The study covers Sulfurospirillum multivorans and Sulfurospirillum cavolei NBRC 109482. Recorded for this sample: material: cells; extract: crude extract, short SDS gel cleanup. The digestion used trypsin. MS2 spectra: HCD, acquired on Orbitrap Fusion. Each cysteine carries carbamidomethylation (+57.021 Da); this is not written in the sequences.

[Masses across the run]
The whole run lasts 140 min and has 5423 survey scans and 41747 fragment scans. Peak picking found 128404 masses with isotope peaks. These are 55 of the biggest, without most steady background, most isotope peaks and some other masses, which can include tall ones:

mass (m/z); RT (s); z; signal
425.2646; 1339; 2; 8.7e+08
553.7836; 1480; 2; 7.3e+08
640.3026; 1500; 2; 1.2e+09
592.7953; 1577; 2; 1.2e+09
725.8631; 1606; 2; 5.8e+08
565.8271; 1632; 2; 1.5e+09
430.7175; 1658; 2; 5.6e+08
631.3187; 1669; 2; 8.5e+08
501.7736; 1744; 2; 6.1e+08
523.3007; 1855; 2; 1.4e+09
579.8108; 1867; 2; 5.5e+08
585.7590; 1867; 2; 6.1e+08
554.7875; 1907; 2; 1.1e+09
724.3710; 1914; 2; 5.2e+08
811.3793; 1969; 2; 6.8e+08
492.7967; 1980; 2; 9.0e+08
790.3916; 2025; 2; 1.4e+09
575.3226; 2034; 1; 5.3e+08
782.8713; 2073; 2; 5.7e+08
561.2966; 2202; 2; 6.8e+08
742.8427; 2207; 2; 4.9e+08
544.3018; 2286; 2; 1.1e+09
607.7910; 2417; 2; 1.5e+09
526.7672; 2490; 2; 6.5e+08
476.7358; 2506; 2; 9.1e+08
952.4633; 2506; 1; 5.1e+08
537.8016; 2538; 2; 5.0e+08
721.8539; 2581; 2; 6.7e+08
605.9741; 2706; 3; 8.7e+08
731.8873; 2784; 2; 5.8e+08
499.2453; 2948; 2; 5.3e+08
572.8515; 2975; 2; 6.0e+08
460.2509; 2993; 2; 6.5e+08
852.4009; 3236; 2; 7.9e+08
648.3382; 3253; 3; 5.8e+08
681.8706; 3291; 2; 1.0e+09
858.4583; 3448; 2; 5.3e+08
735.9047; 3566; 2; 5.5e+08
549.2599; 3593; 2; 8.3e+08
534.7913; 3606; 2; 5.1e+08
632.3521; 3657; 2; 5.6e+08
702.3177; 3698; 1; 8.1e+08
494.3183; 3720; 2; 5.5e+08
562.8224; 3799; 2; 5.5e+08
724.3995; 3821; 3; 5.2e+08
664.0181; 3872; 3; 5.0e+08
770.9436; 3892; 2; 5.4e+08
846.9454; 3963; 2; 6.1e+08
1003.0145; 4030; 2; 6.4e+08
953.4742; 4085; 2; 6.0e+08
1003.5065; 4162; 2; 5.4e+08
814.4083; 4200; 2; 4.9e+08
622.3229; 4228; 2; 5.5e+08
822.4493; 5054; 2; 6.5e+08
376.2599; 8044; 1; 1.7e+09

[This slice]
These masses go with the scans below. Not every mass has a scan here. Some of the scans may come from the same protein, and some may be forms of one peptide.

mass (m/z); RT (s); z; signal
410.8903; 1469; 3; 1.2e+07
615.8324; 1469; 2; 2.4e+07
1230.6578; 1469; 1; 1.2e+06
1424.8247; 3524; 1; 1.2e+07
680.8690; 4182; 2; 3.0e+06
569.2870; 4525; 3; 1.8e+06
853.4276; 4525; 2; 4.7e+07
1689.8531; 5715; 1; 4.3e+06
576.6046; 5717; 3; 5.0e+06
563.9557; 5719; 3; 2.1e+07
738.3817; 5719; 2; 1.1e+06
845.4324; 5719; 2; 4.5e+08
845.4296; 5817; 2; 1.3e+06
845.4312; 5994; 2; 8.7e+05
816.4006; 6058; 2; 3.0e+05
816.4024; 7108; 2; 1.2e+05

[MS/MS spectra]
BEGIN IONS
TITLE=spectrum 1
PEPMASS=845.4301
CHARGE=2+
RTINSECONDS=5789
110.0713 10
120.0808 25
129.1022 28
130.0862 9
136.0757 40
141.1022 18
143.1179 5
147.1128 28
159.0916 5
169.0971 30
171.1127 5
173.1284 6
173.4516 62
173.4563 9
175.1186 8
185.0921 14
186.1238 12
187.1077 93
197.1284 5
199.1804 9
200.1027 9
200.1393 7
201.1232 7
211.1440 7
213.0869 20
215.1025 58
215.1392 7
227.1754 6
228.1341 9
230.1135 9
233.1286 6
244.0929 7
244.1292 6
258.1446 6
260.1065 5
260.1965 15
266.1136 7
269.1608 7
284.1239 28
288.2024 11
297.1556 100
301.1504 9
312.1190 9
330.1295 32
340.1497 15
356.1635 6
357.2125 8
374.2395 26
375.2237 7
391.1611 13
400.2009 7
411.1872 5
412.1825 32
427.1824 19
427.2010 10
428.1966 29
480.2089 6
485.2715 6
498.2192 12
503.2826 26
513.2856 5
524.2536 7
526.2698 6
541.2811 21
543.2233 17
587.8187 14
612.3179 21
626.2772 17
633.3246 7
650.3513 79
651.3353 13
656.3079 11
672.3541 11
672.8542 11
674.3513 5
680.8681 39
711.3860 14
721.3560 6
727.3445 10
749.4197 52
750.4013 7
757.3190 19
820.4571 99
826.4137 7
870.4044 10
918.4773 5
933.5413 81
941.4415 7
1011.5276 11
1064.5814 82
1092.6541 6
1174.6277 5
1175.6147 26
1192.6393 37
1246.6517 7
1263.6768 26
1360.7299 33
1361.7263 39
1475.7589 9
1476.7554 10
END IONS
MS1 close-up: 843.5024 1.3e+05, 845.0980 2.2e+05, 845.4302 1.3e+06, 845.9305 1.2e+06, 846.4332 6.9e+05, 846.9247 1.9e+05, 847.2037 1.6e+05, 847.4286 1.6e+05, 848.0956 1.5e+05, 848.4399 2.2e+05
Fragment ions:
147.1128	y1
260.1965	y2
374.2395	y3
503.2826	y4
650.3513	y5
749.4197	y6
820.4571	y7
933.5413	y8
1064.5814	y9
1192.6393	y10
1263.6768	y11
1360.7299	y12
680.8681	y12 2+
1475.7589	y13
215.1025	b2
330.1295	b3
427.1824	b4
498.2192	b5
626.2772	b6
757.3190	b7
870.4044	b8
941.4415	b9
129.1022	y1-H2O
130.0862	y1-NH3
357.2125	y3-NH3
485.2715	y4-H2O
633.3246	y5-NH3
1174.6277	y10-H2O
1175.6147	y10-NH3
587.8187	y10-H2O 2+
1246.6517	y11-NH3
672.3541	y12-NH3 2+
312.1190	b3-H2O
480.2089	b5-H2O
187.1077	a2
141.1022	internal PA-CO
143.1179	internal AV-CO
169.0971	internal PA
171.1127	internal AV
185.0921	internal DP-CO
200.1027	internal AQ
200.1393	internal NL-CO
213.0869	internal DP
228.1341	internal NL
244.0929	internal EN
260.1065	internal QM
284.1239	internal DPA
297.1556	internal PAQ
391.1611	internal FEN
412.1825	internal DPAQ
428.1966	internal PAQM
541.2811	internal PAQML
612.3179	internal PAQMLA
120.0808	F immonium
672.8542	y12-NH3 2+ iso1
1361.7263	y12 iso1
1476.7554	y13 iso1
Candidates, best first:
1) DVDPAQMLAVFENLK 0.99
From: Pyruvate-ferredoxin/flavodoxin oxidoreductase (por, A0AA86AQI5)

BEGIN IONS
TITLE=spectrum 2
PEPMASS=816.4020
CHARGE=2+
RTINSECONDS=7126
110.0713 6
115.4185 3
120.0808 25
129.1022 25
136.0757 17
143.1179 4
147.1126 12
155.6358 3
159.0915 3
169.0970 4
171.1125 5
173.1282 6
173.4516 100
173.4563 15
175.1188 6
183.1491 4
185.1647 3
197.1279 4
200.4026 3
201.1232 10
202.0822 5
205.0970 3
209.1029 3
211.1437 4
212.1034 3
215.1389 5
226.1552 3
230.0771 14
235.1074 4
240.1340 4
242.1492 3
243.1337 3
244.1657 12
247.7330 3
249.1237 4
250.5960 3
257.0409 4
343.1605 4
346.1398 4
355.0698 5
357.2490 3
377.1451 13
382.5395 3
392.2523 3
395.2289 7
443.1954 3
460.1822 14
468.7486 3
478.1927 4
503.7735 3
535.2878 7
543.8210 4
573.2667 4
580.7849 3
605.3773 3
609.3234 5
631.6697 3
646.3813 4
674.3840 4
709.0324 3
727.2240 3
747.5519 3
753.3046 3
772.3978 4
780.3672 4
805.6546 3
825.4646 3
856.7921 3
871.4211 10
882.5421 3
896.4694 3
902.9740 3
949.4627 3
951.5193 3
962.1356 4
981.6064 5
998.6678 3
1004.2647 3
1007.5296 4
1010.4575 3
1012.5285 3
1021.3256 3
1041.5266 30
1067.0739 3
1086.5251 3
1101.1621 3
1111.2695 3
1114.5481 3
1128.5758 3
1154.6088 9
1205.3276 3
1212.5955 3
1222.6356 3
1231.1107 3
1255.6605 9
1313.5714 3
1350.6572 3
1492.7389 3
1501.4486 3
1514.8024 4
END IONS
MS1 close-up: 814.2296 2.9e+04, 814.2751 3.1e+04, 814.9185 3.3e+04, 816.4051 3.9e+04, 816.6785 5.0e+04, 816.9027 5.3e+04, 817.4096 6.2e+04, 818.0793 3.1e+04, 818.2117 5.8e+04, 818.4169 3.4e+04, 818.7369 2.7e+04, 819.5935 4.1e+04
Fragment ions:
147.1126	y1
395.2289	y3
609.3234	y5
871.4211	y7
1041.5266	y9
1154.6088	y10
1255.6605	y11
230.0771	b2
377.1451	b3
478.1927	b4
129.1022	y1-H2O
460.1822	b4-H2O
573.2667	b5-H2O
202.0822	a2
120.0808	F immonium
Candidates, best first:
1) NDFTIGIFDDVTFK 0.99
From: Pyruvate-ferredoxin/flavodoxin oxidoreductase (por, A0AA86AQI5)

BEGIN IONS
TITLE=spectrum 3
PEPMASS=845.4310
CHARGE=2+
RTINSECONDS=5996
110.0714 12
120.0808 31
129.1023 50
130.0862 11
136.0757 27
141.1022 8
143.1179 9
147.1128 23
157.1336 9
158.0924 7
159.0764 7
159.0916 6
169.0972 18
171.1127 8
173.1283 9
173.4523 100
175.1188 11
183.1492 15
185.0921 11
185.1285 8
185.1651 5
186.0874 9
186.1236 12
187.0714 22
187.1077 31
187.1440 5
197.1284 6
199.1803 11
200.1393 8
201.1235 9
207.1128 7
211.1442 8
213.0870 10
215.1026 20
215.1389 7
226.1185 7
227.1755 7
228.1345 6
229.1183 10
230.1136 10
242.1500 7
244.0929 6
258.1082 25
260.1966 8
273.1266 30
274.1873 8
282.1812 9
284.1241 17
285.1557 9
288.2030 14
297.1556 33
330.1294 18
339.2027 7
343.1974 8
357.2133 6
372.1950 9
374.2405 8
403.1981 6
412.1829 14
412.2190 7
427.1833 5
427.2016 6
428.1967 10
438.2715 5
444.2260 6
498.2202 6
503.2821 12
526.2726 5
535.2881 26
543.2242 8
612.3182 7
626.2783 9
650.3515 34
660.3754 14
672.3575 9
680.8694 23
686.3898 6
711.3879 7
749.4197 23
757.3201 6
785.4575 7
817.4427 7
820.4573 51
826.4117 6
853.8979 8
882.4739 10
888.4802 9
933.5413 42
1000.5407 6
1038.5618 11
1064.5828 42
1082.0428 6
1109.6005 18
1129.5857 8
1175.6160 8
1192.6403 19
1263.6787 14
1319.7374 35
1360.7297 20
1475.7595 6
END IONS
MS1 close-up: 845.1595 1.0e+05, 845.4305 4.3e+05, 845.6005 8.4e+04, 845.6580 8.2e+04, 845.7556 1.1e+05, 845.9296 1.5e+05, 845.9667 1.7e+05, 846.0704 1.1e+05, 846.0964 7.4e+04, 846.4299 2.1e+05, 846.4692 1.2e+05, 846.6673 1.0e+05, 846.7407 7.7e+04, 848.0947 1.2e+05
The same precursor as scan 1, but 3 min later. Recurring here: scan 1's y7, y8, y9, y10, y11, y12, y12 2+ and y13.
Fragment ions:
147.1128	y1
260.1966	y2
374.2405	y3
503.2821	y4
650.3515	y5
749.4197	y6
820.4573	y7
933.5413	y8
1064.5828	y9
1192.6403	y10
1263.6787	y11
1360.7297	y12
680.8694	y12 2+
1475.7595	y13
215.1026	b2
330.1294	b3
427.1833	b4
498.2202	b5
626.2783	b6
757.3201	b7
129.1023	y1-H2O
130.0862	y1-NH3
357.2133	y3-NH3
1175.6160	y10-NH3
672.3575	y12-NH3 2+
187.1077	a2
284.1241	internal DPA
297.1556	internal PAQ
412.1829	internal DPAQ
428.1967	internal PAQM
444.2260	internal AQML
612.3182	internal PAQMLA
120.0808	F immonium
Candidates, best first:
1) DVDPAQMLAVFENLK 0.99
From: Pyruvate-ferredoxin/flavodoxin oxidoreductase (por, A0AA86AQI5)

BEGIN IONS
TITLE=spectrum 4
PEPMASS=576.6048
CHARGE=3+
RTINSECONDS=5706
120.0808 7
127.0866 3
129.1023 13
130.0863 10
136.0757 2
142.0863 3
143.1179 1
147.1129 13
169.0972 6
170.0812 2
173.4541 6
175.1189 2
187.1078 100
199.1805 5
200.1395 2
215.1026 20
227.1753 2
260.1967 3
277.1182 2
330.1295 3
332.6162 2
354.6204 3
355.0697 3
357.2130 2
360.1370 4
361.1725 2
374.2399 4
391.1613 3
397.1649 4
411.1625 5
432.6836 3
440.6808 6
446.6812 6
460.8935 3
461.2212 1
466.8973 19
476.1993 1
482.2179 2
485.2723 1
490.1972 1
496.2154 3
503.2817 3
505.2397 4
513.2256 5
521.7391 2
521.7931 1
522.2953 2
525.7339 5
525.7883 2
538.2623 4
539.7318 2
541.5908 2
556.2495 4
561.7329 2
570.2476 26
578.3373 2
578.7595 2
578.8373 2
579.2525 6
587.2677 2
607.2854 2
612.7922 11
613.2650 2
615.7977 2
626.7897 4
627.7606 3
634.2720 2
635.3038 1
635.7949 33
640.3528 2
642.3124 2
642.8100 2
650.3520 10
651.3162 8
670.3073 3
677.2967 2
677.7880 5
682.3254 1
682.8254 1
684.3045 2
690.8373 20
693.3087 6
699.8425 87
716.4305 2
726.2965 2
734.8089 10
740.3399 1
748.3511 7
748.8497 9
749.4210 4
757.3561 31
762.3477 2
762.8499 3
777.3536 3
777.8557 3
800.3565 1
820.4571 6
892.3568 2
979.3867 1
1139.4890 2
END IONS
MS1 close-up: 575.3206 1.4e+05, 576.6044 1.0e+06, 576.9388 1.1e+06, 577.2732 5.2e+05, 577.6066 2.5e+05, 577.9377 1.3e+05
Fragment ions: none
Candidates, best first: unidentified

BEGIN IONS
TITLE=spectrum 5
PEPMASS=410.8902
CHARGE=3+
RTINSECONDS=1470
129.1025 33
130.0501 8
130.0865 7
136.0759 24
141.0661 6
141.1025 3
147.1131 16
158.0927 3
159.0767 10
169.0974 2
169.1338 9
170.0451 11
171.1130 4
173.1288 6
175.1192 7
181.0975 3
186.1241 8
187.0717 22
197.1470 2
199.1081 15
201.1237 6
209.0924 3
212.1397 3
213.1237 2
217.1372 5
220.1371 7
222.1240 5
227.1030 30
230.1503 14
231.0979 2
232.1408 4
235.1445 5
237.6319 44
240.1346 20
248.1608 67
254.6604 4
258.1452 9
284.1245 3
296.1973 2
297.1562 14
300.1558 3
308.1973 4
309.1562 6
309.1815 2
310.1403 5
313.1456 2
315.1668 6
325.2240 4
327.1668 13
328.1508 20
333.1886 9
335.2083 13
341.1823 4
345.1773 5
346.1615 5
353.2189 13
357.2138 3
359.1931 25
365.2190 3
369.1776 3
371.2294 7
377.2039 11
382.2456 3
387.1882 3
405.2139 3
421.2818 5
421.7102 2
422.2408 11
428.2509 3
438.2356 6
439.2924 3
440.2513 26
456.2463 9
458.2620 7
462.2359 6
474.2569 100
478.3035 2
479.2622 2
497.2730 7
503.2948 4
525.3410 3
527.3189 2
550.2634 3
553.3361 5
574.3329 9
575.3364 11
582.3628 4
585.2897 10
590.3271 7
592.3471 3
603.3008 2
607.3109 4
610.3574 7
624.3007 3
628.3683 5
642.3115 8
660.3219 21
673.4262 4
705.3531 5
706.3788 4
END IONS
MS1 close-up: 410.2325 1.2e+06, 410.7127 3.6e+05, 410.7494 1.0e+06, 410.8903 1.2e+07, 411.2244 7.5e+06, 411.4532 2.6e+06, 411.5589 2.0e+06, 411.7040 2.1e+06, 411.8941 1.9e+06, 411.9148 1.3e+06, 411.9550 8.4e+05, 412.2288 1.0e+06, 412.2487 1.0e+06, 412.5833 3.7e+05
Fragment ions:
147.1131	y1
248.1608	y2
377.2039	y3
474.2569	y4
237.6319	y4 2+
603.3008	y5
660.3219	y6
258.1452	b2
371.2294	b3
458.2620	b4
628.3683	b6
129.1025	y1-H2O
130.0865	y1-NH3
359.1931	y3-H2O
456.2463	y4-H2O
585.2897	y5-H2O
642.3115	y6-H2O
240.1346	b2-H2O
353.2189	b3-H2O
440.2513	b4-H2O
553.3361	b5-H2O
610.3574	b6-H2O
230.1503	a2
405.2139	parent-NH3 3+
159.0767	internal GE-CO
171.1130	internal LG
173.1288	internal IS-CO
187.0717	internal GE
199.1081	internal EP-CO
201.1237	internal IS
209.0924	internal EP-H2O
227.1030	internal EP
231.0979	internal ET
284.1245	internal GEP
300.1558	internal LGE
310.1403	internal PET-H2O
328.1508	internal PET
387.1882	internal SLGE
Candidates, best first:
1) EKISLGEPETK 0.99
From: Pyruvate-ferredoxin/flavodoxin oxidoreductase (por, A0AA86AQI5)
Probably mixed in: YVNHSSLHDSGLTGR (4+), giving y1 175.1192, y2 232.1408, y3 333.1886, y5 503.2948, y6 590.3271, y7 705.3531

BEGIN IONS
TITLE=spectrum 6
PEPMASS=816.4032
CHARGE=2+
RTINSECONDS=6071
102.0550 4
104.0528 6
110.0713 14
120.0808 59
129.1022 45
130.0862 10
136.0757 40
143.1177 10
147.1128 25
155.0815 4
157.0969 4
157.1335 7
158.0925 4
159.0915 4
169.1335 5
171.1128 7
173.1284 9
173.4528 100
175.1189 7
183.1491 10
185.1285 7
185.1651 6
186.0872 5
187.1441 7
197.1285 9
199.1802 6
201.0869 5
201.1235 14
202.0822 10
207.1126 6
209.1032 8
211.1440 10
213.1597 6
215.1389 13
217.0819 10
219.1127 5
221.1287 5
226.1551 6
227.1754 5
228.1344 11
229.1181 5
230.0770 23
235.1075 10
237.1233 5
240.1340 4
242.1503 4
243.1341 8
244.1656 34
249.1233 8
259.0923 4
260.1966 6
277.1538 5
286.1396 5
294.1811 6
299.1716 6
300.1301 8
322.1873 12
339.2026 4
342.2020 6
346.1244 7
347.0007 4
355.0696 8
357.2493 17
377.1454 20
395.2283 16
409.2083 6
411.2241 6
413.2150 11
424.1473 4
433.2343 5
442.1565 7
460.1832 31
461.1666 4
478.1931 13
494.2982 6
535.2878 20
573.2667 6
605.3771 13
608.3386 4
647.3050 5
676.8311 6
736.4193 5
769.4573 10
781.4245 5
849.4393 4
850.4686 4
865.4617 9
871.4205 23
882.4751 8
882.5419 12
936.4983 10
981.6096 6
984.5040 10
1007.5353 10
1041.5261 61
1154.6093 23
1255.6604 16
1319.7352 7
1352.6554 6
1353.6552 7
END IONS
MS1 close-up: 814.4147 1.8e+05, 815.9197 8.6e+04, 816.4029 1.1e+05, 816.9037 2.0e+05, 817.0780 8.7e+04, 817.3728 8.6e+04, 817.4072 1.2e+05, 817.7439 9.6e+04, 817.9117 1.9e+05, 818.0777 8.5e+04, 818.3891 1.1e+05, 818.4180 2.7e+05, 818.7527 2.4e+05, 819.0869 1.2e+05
Same precursor as scan 2, but 18 min earlier. Recurring here: scan 2's b3, b4, y1, y3, y7, y9, y10 and y11.
Fragment ions:
147.1128	y1
294.1811	y2
395.2283	y3
494.2982	y4
871.4205	y7
984.5040	y8
1041.5261	y9
1154.6093	y10
1255.6604	y11
230.0770	b2
377.1454	b3
478.1931	b4
129.1022	y1-H2O
130.0862	y1-NH3
277.1538	y2-NH3
460.1832	b4-H2O
461.1666	b4-NH3
573.2667	b5-H2O
202.0822	a2
120.0808	F immonium
Candidates, best first:
1) NDFTIGIFDDVTFK 0.99
From: Pyruvate-ferredoxin/flavodoxin oxidoreductase (por, A0AA86AQI5)

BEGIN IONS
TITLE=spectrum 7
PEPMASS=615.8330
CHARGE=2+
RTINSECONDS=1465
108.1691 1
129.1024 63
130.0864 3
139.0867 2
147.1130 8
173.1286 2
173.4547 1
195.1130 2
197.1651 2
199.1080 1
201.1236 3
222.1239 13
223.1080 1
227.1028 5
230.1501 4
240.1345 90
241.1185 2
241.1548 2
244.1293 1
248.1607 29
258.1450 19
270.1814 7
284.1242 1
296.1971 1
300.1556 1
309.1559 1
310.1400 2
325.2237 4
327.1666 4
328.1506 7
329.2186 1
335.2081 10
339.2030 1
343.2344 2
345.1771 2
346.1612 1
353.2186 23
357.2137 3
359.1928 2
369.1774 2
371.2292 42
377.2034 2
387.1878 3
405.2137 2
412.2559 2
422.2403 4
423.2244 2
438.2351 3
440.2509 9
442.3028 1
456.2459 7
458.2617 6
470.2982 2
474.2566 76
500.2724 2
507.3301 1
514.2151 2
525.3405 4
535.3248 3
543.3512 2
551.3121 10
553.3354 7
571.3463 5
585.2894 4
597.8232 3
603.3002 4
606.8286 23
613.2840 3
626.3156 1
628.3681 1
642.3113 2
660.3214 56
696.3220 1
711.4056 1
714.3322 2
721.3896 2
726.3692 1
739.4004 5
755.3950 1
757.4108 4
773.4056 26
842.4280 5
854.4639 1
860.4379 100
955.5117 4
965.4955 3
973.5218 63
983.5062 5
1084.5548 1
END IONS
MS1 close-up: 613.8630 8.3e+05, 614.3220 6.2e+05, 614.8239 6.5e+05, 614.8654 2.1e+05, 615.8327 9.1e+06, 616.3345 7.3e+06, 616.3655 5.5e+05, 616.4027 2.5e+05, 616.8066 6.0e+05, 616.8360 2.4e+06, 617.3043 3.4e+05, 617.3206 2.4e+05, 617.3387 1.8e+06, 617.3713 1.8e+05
The same neutral mass as scan 5, in a different charge state and at about the same time. The peaks in common include scan 5's b4, b6, y1, y2, y3, y4, y5 and y6.
Fragment ions:
147.1130	y1
248.1607	y2
377.2034	y3
474.2566	y4
603.3002	y5
660.3214	y6
773.4056	y7
860.4379	y8
973.5218	y9
551.3121	y10 2+
258.1450	b2
371.2292	b3
458.2617	b4
571.3463	b5
628.3681	b6
757.4108	b7
854.4639	b8
983.5062	b9
1084.5548	b10
129.1024	y1-H2O
130.0864	y1-NH3
359.1928	y3-H2O
456.2459	y4-H2O
585.2894	y5-H2O
642.3113	y6-H2O
755.3950	y7-H2O
842.4280	y8-H2O
955.5117	y9-H2O
240.1345	b2-H2O
241.1185	b2-NH3
353.2186	b3-H2O
440.2509	b4-H2O
553.3354	b5-H2O
739.4004	b7-H2O
965.4955	b9-H2O
230.1501	a2
343.2344	a3
543.3512	a5
606.8286	parent-H2O 2+
173.1286	internal IS-CO
199.1080	internal EP-CO
201.1236	internal IS
227.1028	internal EP
284.1242	internal GEP
300.1556	internal LGE
310.1400	internal PET-H2O
328.1506	internal PET
329.2186	internal KIS
387.1878	internal SLGE
442.3028	internal KISL
Candidates, best first:
1) EKISLGEPETK 0.99
From: Pyruvate-ferredoxin/flavodoxin oxidoreductase (por, A0AA86AQI5)

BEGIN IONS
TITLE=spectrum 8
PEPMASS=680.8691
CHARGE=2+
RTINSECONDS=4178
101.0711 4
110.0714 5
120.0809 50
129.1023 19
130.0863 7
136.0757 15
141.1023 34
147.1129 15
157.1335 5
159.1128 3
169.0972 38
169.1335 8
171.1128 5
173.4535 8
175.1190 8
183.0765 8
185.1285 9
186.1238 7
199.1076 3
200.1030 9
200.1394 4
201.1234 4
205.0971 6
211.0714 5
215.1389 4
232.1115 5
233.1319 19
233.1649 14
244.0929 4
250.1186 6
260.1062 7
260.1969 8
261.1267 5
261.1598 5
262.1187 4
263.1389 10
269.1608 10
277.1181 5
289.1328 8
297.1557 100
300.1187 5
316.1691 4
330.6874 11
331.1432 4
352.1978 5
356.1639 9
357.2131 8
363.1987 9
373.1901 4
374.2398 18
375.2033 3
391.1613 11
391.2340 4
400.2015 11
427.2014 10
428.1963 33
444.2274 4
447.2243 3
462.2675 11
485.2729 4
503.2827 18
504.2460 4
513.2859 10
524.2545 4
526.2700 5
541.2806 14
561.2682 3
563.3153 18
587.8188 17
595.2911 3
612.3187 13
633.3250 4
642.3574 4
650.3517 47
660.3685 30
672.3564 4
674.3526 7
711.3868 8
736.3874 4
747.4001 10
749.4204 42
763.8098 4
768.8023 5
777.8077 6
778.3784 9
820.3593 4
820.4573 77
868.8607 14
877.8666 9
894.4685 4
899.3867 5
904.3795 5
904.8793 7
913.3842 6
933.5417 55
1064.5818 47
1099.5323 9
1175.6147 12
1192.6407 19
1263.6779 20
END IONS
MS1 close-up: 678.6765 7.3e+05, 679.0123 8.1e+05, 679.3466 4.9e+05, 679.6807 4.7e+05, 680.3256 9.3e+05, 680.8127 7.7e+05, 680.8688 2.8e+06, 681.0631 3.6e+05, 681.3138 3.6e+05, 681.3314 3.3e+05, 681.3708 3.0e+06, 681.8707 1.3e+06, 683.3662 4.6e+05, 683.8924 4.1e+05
Against scan 1, this peptide measures about 329.12 Da lighter. Recurring here: that scan's y4, y5, y6, y7, y8, y9, y10 and y11. Moved by the same mass: that scan's b5 to 169.0972 (b2 here), b6 to 297.1557 (b3 here), b7 to 428.1963 (b4 here), b8 to 541.2806 (b5 here), b9 to 612.3187 (b6 here).
Fragment ions:
147.1129	y1
260.1969	y2
374.2398	y3
503.2827	y4
650.3517	y5
749.4204	y6
820.4573	y7
933.5417	y8
1064.5818	y9
1192.6407	y10
1263.6779	y11
169.0972	b2
297.1557	b3
428.1963	b4
541.2806	b5
612.3187	b6
711.3868	b7
129.1023	y1-H2O
130.0863	y1-NH3
357.2131	y3-NH3
485.2729	y4-H2O
633.3250	y5-NH3
1175.6147	y10-NH3
587.8188	y10-H2O 2+
524.2545	b5-NH3
595.2911	b6-NH3
141.1023	a2
269.1608	a3
400.2015	a4
513.2859	a5
672.3564	parent-NH3 2+
157.1335	internal LA-CO
171.1128	internal AV
185.1285	internal LA
200.1030	internal AQ
232.1115	internal QM-CO
244.0929	internal EN
260.1062	internal QM
277.1181	internal FE
316.1691	internal MLA
331.1432	internal AQM
373.1901	internal QML
391.1613	internal FEN
444.2274	internal AQML
447.2243	internal AVFE
504.2460	internal FENL
101.0711	Q immonium
120.0809	F immonium
Candidates, best first:
1) PAQMLAVFENLK 0.99
From: Pyruvate-ferredoxin/flavodoxin oxidoreductase (por, A0AA86AQI5)

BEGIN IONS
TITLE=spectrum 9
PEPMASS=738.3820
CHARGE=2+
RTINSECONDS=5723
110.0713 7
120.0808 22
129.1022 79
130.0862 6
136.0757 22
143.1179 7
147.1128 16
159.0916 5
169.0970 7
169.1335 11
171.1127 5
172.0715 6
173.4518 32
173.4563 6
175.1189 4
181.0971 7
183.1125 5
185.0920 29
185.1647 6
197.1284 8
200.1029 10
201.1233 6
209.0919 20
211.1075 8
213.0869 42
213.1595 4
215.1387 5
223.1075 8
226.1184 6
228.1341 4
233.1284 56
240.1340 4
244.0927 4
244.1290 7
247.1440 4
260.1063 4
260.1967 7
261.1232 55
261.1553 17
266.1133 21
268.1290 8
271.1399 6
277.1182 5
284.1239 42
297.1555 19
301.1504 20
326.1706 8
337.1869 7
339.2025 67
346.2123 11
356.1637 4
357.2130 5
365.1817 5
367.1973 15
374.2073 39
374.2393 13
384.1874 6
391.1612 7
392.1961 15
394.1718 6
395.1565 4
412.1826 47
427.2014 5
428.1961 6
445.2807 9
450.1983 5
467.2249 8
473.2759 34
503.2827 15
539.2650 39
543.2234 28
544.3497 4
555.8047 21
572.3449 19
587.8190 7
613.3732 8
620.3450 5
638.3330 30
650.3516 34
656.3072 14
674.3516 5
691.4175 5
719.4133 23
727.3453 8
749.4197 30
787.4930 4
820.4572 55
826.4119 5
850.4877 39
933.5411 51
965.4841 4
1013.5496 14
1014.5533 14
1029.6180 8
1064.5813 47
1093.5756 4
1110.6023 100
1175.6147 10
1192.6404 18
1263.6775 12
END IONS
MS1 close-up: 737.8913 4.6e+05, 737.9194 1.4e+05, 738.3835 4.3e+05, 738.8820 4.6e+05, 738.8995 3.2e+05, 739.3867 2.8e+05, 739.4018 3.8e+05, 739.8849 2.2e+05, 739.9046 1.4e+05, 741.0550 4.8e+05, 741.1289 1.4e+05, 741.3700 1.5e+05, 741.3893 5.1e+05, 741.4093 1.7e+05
Compared with scan 8, the neutral mass is about 115.03 Da heavier. Recurring here: that scan's y4, y5, y6, y7, y8, y9, y10 and y11. Moved by the same mass: scan 8's b2 to 284.1239 (b3 here), b3 to 412.1826 (b4 here), b4 to 543.2234 (b5 here), b5 to 656.3072 (b6 here), b6 to 727.3453 (b7 here).
Fragment ions:
147.1128	y1
260.1967	y2
374.2393	y3
503.2827	y4
650.3516	y5
749.4197	y6
820.4572	y7
933.5411	y8
1064.5813	y9
1192.6404	y10
1263.6775	y11
213.0869	b2
284.1239	b3
412.1826	b4
543.2234	b5
656.3072	b6
727.3453	b7
826.4119	b8
129.1022	y1-H2O
130.0862	y1-NH3
357.2130	y3-NH3
1175.6147	y10-NH3
587.8190	y10-H2O 2+
266.1133	b3-H2O
394.1718	b4-H2O
395.1565	b4-NH3
185.0920	a2
384.1874	a4
297.1555	internal PAQ
391.1612	internal FEN
428.1961	internal PAQM
120.0808	F immonium
Candidates, best first:
1) DPAQMLAVFENLK 0.99
From: Pyruvate-ferredoxin/flavodoxin oxidoreductase (por, A0AA86AQI5)

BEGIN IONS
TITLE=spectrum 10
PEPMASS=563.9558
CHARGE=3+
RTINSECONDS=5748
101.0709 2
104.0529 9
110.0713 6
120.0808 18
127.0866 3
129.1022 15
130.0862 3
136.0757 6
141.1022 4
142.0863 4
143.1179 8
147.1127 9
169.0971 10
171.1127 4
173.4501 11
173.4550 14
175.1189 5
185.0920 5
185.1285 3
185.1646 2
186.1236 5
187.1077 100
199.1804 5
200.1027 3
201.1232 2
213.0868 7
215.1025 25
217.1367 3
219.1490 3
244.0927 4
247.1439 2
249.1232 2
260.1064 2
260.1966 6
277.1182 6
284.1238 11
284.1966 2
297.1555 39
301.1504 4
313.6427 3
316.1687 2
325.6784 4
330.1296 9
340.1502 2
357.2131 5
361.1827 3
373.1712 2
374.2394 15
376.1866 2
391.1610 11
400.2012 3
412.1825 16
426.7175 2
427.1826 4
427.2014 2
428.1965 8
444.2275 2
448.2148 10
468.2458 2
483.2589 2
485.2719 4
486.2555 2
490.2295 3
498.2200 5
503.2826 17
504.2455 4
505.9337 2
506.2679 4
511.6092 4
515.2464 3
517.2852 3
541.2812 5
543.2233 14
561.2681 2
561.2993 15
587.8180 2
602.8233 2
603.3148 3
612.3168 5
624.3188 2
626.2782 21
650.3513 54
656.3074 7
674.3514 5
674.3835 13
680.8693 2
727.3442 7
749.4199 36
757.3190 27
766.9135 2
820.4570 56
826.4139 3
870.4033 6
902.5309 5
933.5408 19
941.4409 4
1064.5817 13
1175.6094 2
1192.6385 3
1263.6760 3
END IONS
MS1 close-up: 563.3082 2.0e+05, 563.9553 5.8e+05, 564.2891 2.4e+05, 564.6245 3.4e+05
The same neutral mass as scan 1, at another charge. The peaks in common include scan 1's y5, y6, y7, y8, y9, y10, y11 and y12 2+.
Fragment ions:
147.1127	y1
260.1966	y2
374.2394	y3
503.2826	y4
650.3513	y5
325.6784	y5 2+
749.4199	y6
820.4570	y7
933.5408	y8
1064.5817	y9
1192.6385	y10
1263.6760	y11
680.8693	y12 2+
215.1025	b2
330.1296	b3
427.1826	b4
498.2200	b5
626.2782	b6
757.3190	b7
870.4033	b8
941.4409	b9
129.1022	y1-H2O
130.0862	y1-NH3
357.2131	y3-NH3
485.2719	y4-H2O
486.2555	y4-NH3
1175.6094	y10-NH3
587.8180	y10-H2O 2+
187.1077	a2
141.1022	internal PA-CO
143.1179	internal AV-CO
169.0971	internal PA
171.1127	internal AV
185.0920	internal DP-CO
185.1285	internal LA
200.1027	internal AQ
213.0868	internal DP
219.1490	internal VF-CO
244.0927	internal EN
247.1439	internal VF
249.1232	internal FE-CO
260.1064	internal QM
277.1182	internal FE
284.1238	internal DPA
284.1966	internal LAV
297.1555	internal PAQ
316.1687	internal MLA
376.1866	internal VFE
391.1610	internal FEN
412.1825	internal DPAQ
428.1965	internal PAQM
444.2275	internal AQML
490.2295	internal VFEN
504.2455	internal FENL
541.2812	internal PAQML
612.3168	internal PAQMLA
101.0709	Q immonium
104.0529	M immonium
120.0808	F immonium
Candidates, best first:
1) DVDPAQMLAVFENLK 0.99
From: Pyruvate-ferredoxin/flavodoxin oxidoreductase (por, A0AA86AQI5)

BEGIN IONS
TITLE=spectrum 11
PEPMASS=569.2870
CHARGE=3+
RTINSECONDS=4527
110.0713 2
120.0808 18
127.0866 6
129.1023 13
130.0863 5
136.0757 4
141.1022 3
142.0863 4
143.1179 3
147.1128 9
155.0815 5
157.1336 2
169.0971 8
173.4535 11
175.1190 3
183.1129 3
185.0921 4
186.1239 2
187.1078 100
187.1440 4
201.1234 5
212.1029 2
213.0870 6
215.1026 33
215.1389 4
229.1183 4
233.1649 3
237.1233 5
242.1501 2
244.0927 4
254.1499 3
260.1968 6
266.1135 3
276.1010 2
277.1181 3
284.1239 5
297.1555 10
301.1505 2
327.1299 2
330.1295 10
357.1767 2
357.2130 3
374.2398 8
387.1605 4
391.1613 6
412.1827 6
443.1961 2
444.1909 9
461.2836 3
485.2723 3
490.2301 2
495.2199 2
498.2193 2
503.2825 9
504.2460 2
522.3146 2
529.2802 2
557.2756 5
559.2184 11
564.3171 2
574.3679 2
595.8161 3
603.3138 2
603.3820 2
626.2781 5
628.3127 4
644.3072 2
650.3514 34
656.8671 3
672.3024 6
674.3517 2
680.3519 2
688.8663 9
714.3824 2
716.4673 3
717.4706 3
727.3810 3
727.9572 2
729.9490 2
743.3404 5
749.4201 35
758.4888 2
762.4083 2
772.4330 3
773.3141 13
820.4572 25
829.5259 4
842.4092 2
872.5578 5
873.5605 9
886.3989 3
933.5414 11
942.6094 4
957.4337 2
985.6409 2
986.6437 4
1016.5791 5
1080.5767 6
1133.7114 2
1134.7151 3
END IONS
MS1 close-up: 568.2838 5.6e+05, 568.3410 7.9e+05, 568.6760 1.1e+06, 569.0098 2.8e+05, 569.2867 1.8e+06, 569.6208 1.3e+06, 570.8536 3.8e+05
Compared with scan 3, the neutral mass is about 15.99 Da heavier. Recurring here: scan 3's y1, y2, y3, y4, y5, y6, y7 and y8. Moved by the same mass, divided by the ion's charge: that scan's b7 to 773.3141, y9 to 1080.5767, y12 2+ to 688.8663.
Fragment ions:
147.1128	y1
260.1968	y2
374.2398	y3
503.2825	y4
650.3514	y5
749.4201	y6
820.4572	y7
933.5414	y8
1080.5767	y9
688.8663	y12 2+
215.1026	b2
330.1295	b3
498.2193	b5
626.2781	b6
773.3141	b7
886.3989	b8
957.4337	b9
129.1023	y1-H2O
130.0863	y1-NH3
357.2130	y3-NH3
485.2723	y4-H2O
1016.5791	y9-CH4SO
595.8161	y10-H2O 2+
656.8671	y12-CH4SO 2+
680.3519	y12-NH3 2+
187.1078	a2
141.1022	internal PA-CO
169.0971	internal PA
185.0921	internal DP-CO
213.0870	internal DP
244.0927	internal EN
276.1010	internal QM(ox)
277.1181	internal FE
284.1239	internal DPA
297.1555	internal PAQ
391.1613	internal FEN
412.1827	internal DPAQ
444.1909	internal PAQM(ox)
490.2301	internal VFEN
504.2460	internal FENL
557.2756	internal PAQM(ox)L
628.3127	internal PAQM(ox)LA
120.0808	F immonium
Candidates, best first:
1) DVDPAQM(ox)LAVFENLK 0.99
From: Pyruvate-ferredoxin/flavodoxin oxidoreductase (por, A0AA86AQI5)
Probably mixed in: LDQTLFLGVIQSLKK (3+), giving b2 229.1183, b3 357.1767, y5 603.3820, y6 716.4673, y8 872.5578, y9 985.6409

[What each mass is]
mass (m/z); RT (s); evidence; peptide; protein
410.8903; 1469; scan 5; EKISLGEPETK; por
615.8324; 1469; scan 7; EKISLGEPETK; por
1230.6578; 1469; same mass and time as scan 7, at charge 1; EKISLGEPETK; por
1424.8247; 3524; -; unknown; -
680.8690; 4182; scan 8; PAQMLAVFENLK; por
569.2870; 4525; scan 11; DVDPAQM(ox)LAVFENLK; por
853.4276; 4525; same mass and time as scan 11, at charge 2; DVDPAQM(ox)LAVFENLK; por
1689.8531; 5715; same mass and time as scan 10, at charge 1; DVDPAQMLAVFENLK; por
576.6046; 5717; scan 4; unknown; -
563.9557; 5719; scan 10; DVDPAQMLAVFENLK; por
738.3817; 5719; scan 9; DPAQMLAVFENLK; por
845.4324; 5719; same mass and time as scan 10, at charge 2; DVDPAQMLAVFENLK; por
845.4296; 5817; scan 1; DVDPAQMLAVFENLK; por
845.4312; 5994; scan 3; DVDPAQMLAVFENLK; por
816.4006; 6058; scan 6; NDFTIGIFDDVTFK; por
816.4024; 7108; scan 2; NDFTIGIFDDVTFK; por

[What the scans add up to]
- Scans 1, 2, 3, 5, 6, 7, 8, 9, 10 and 11: 5 peptides of Pyruvate-ferredoxin/flavodoxin oxidoreductase (por, A0AA86AQI5). These scans cover residues 368-382, 388-401 and 407-417 of its 1187 residues.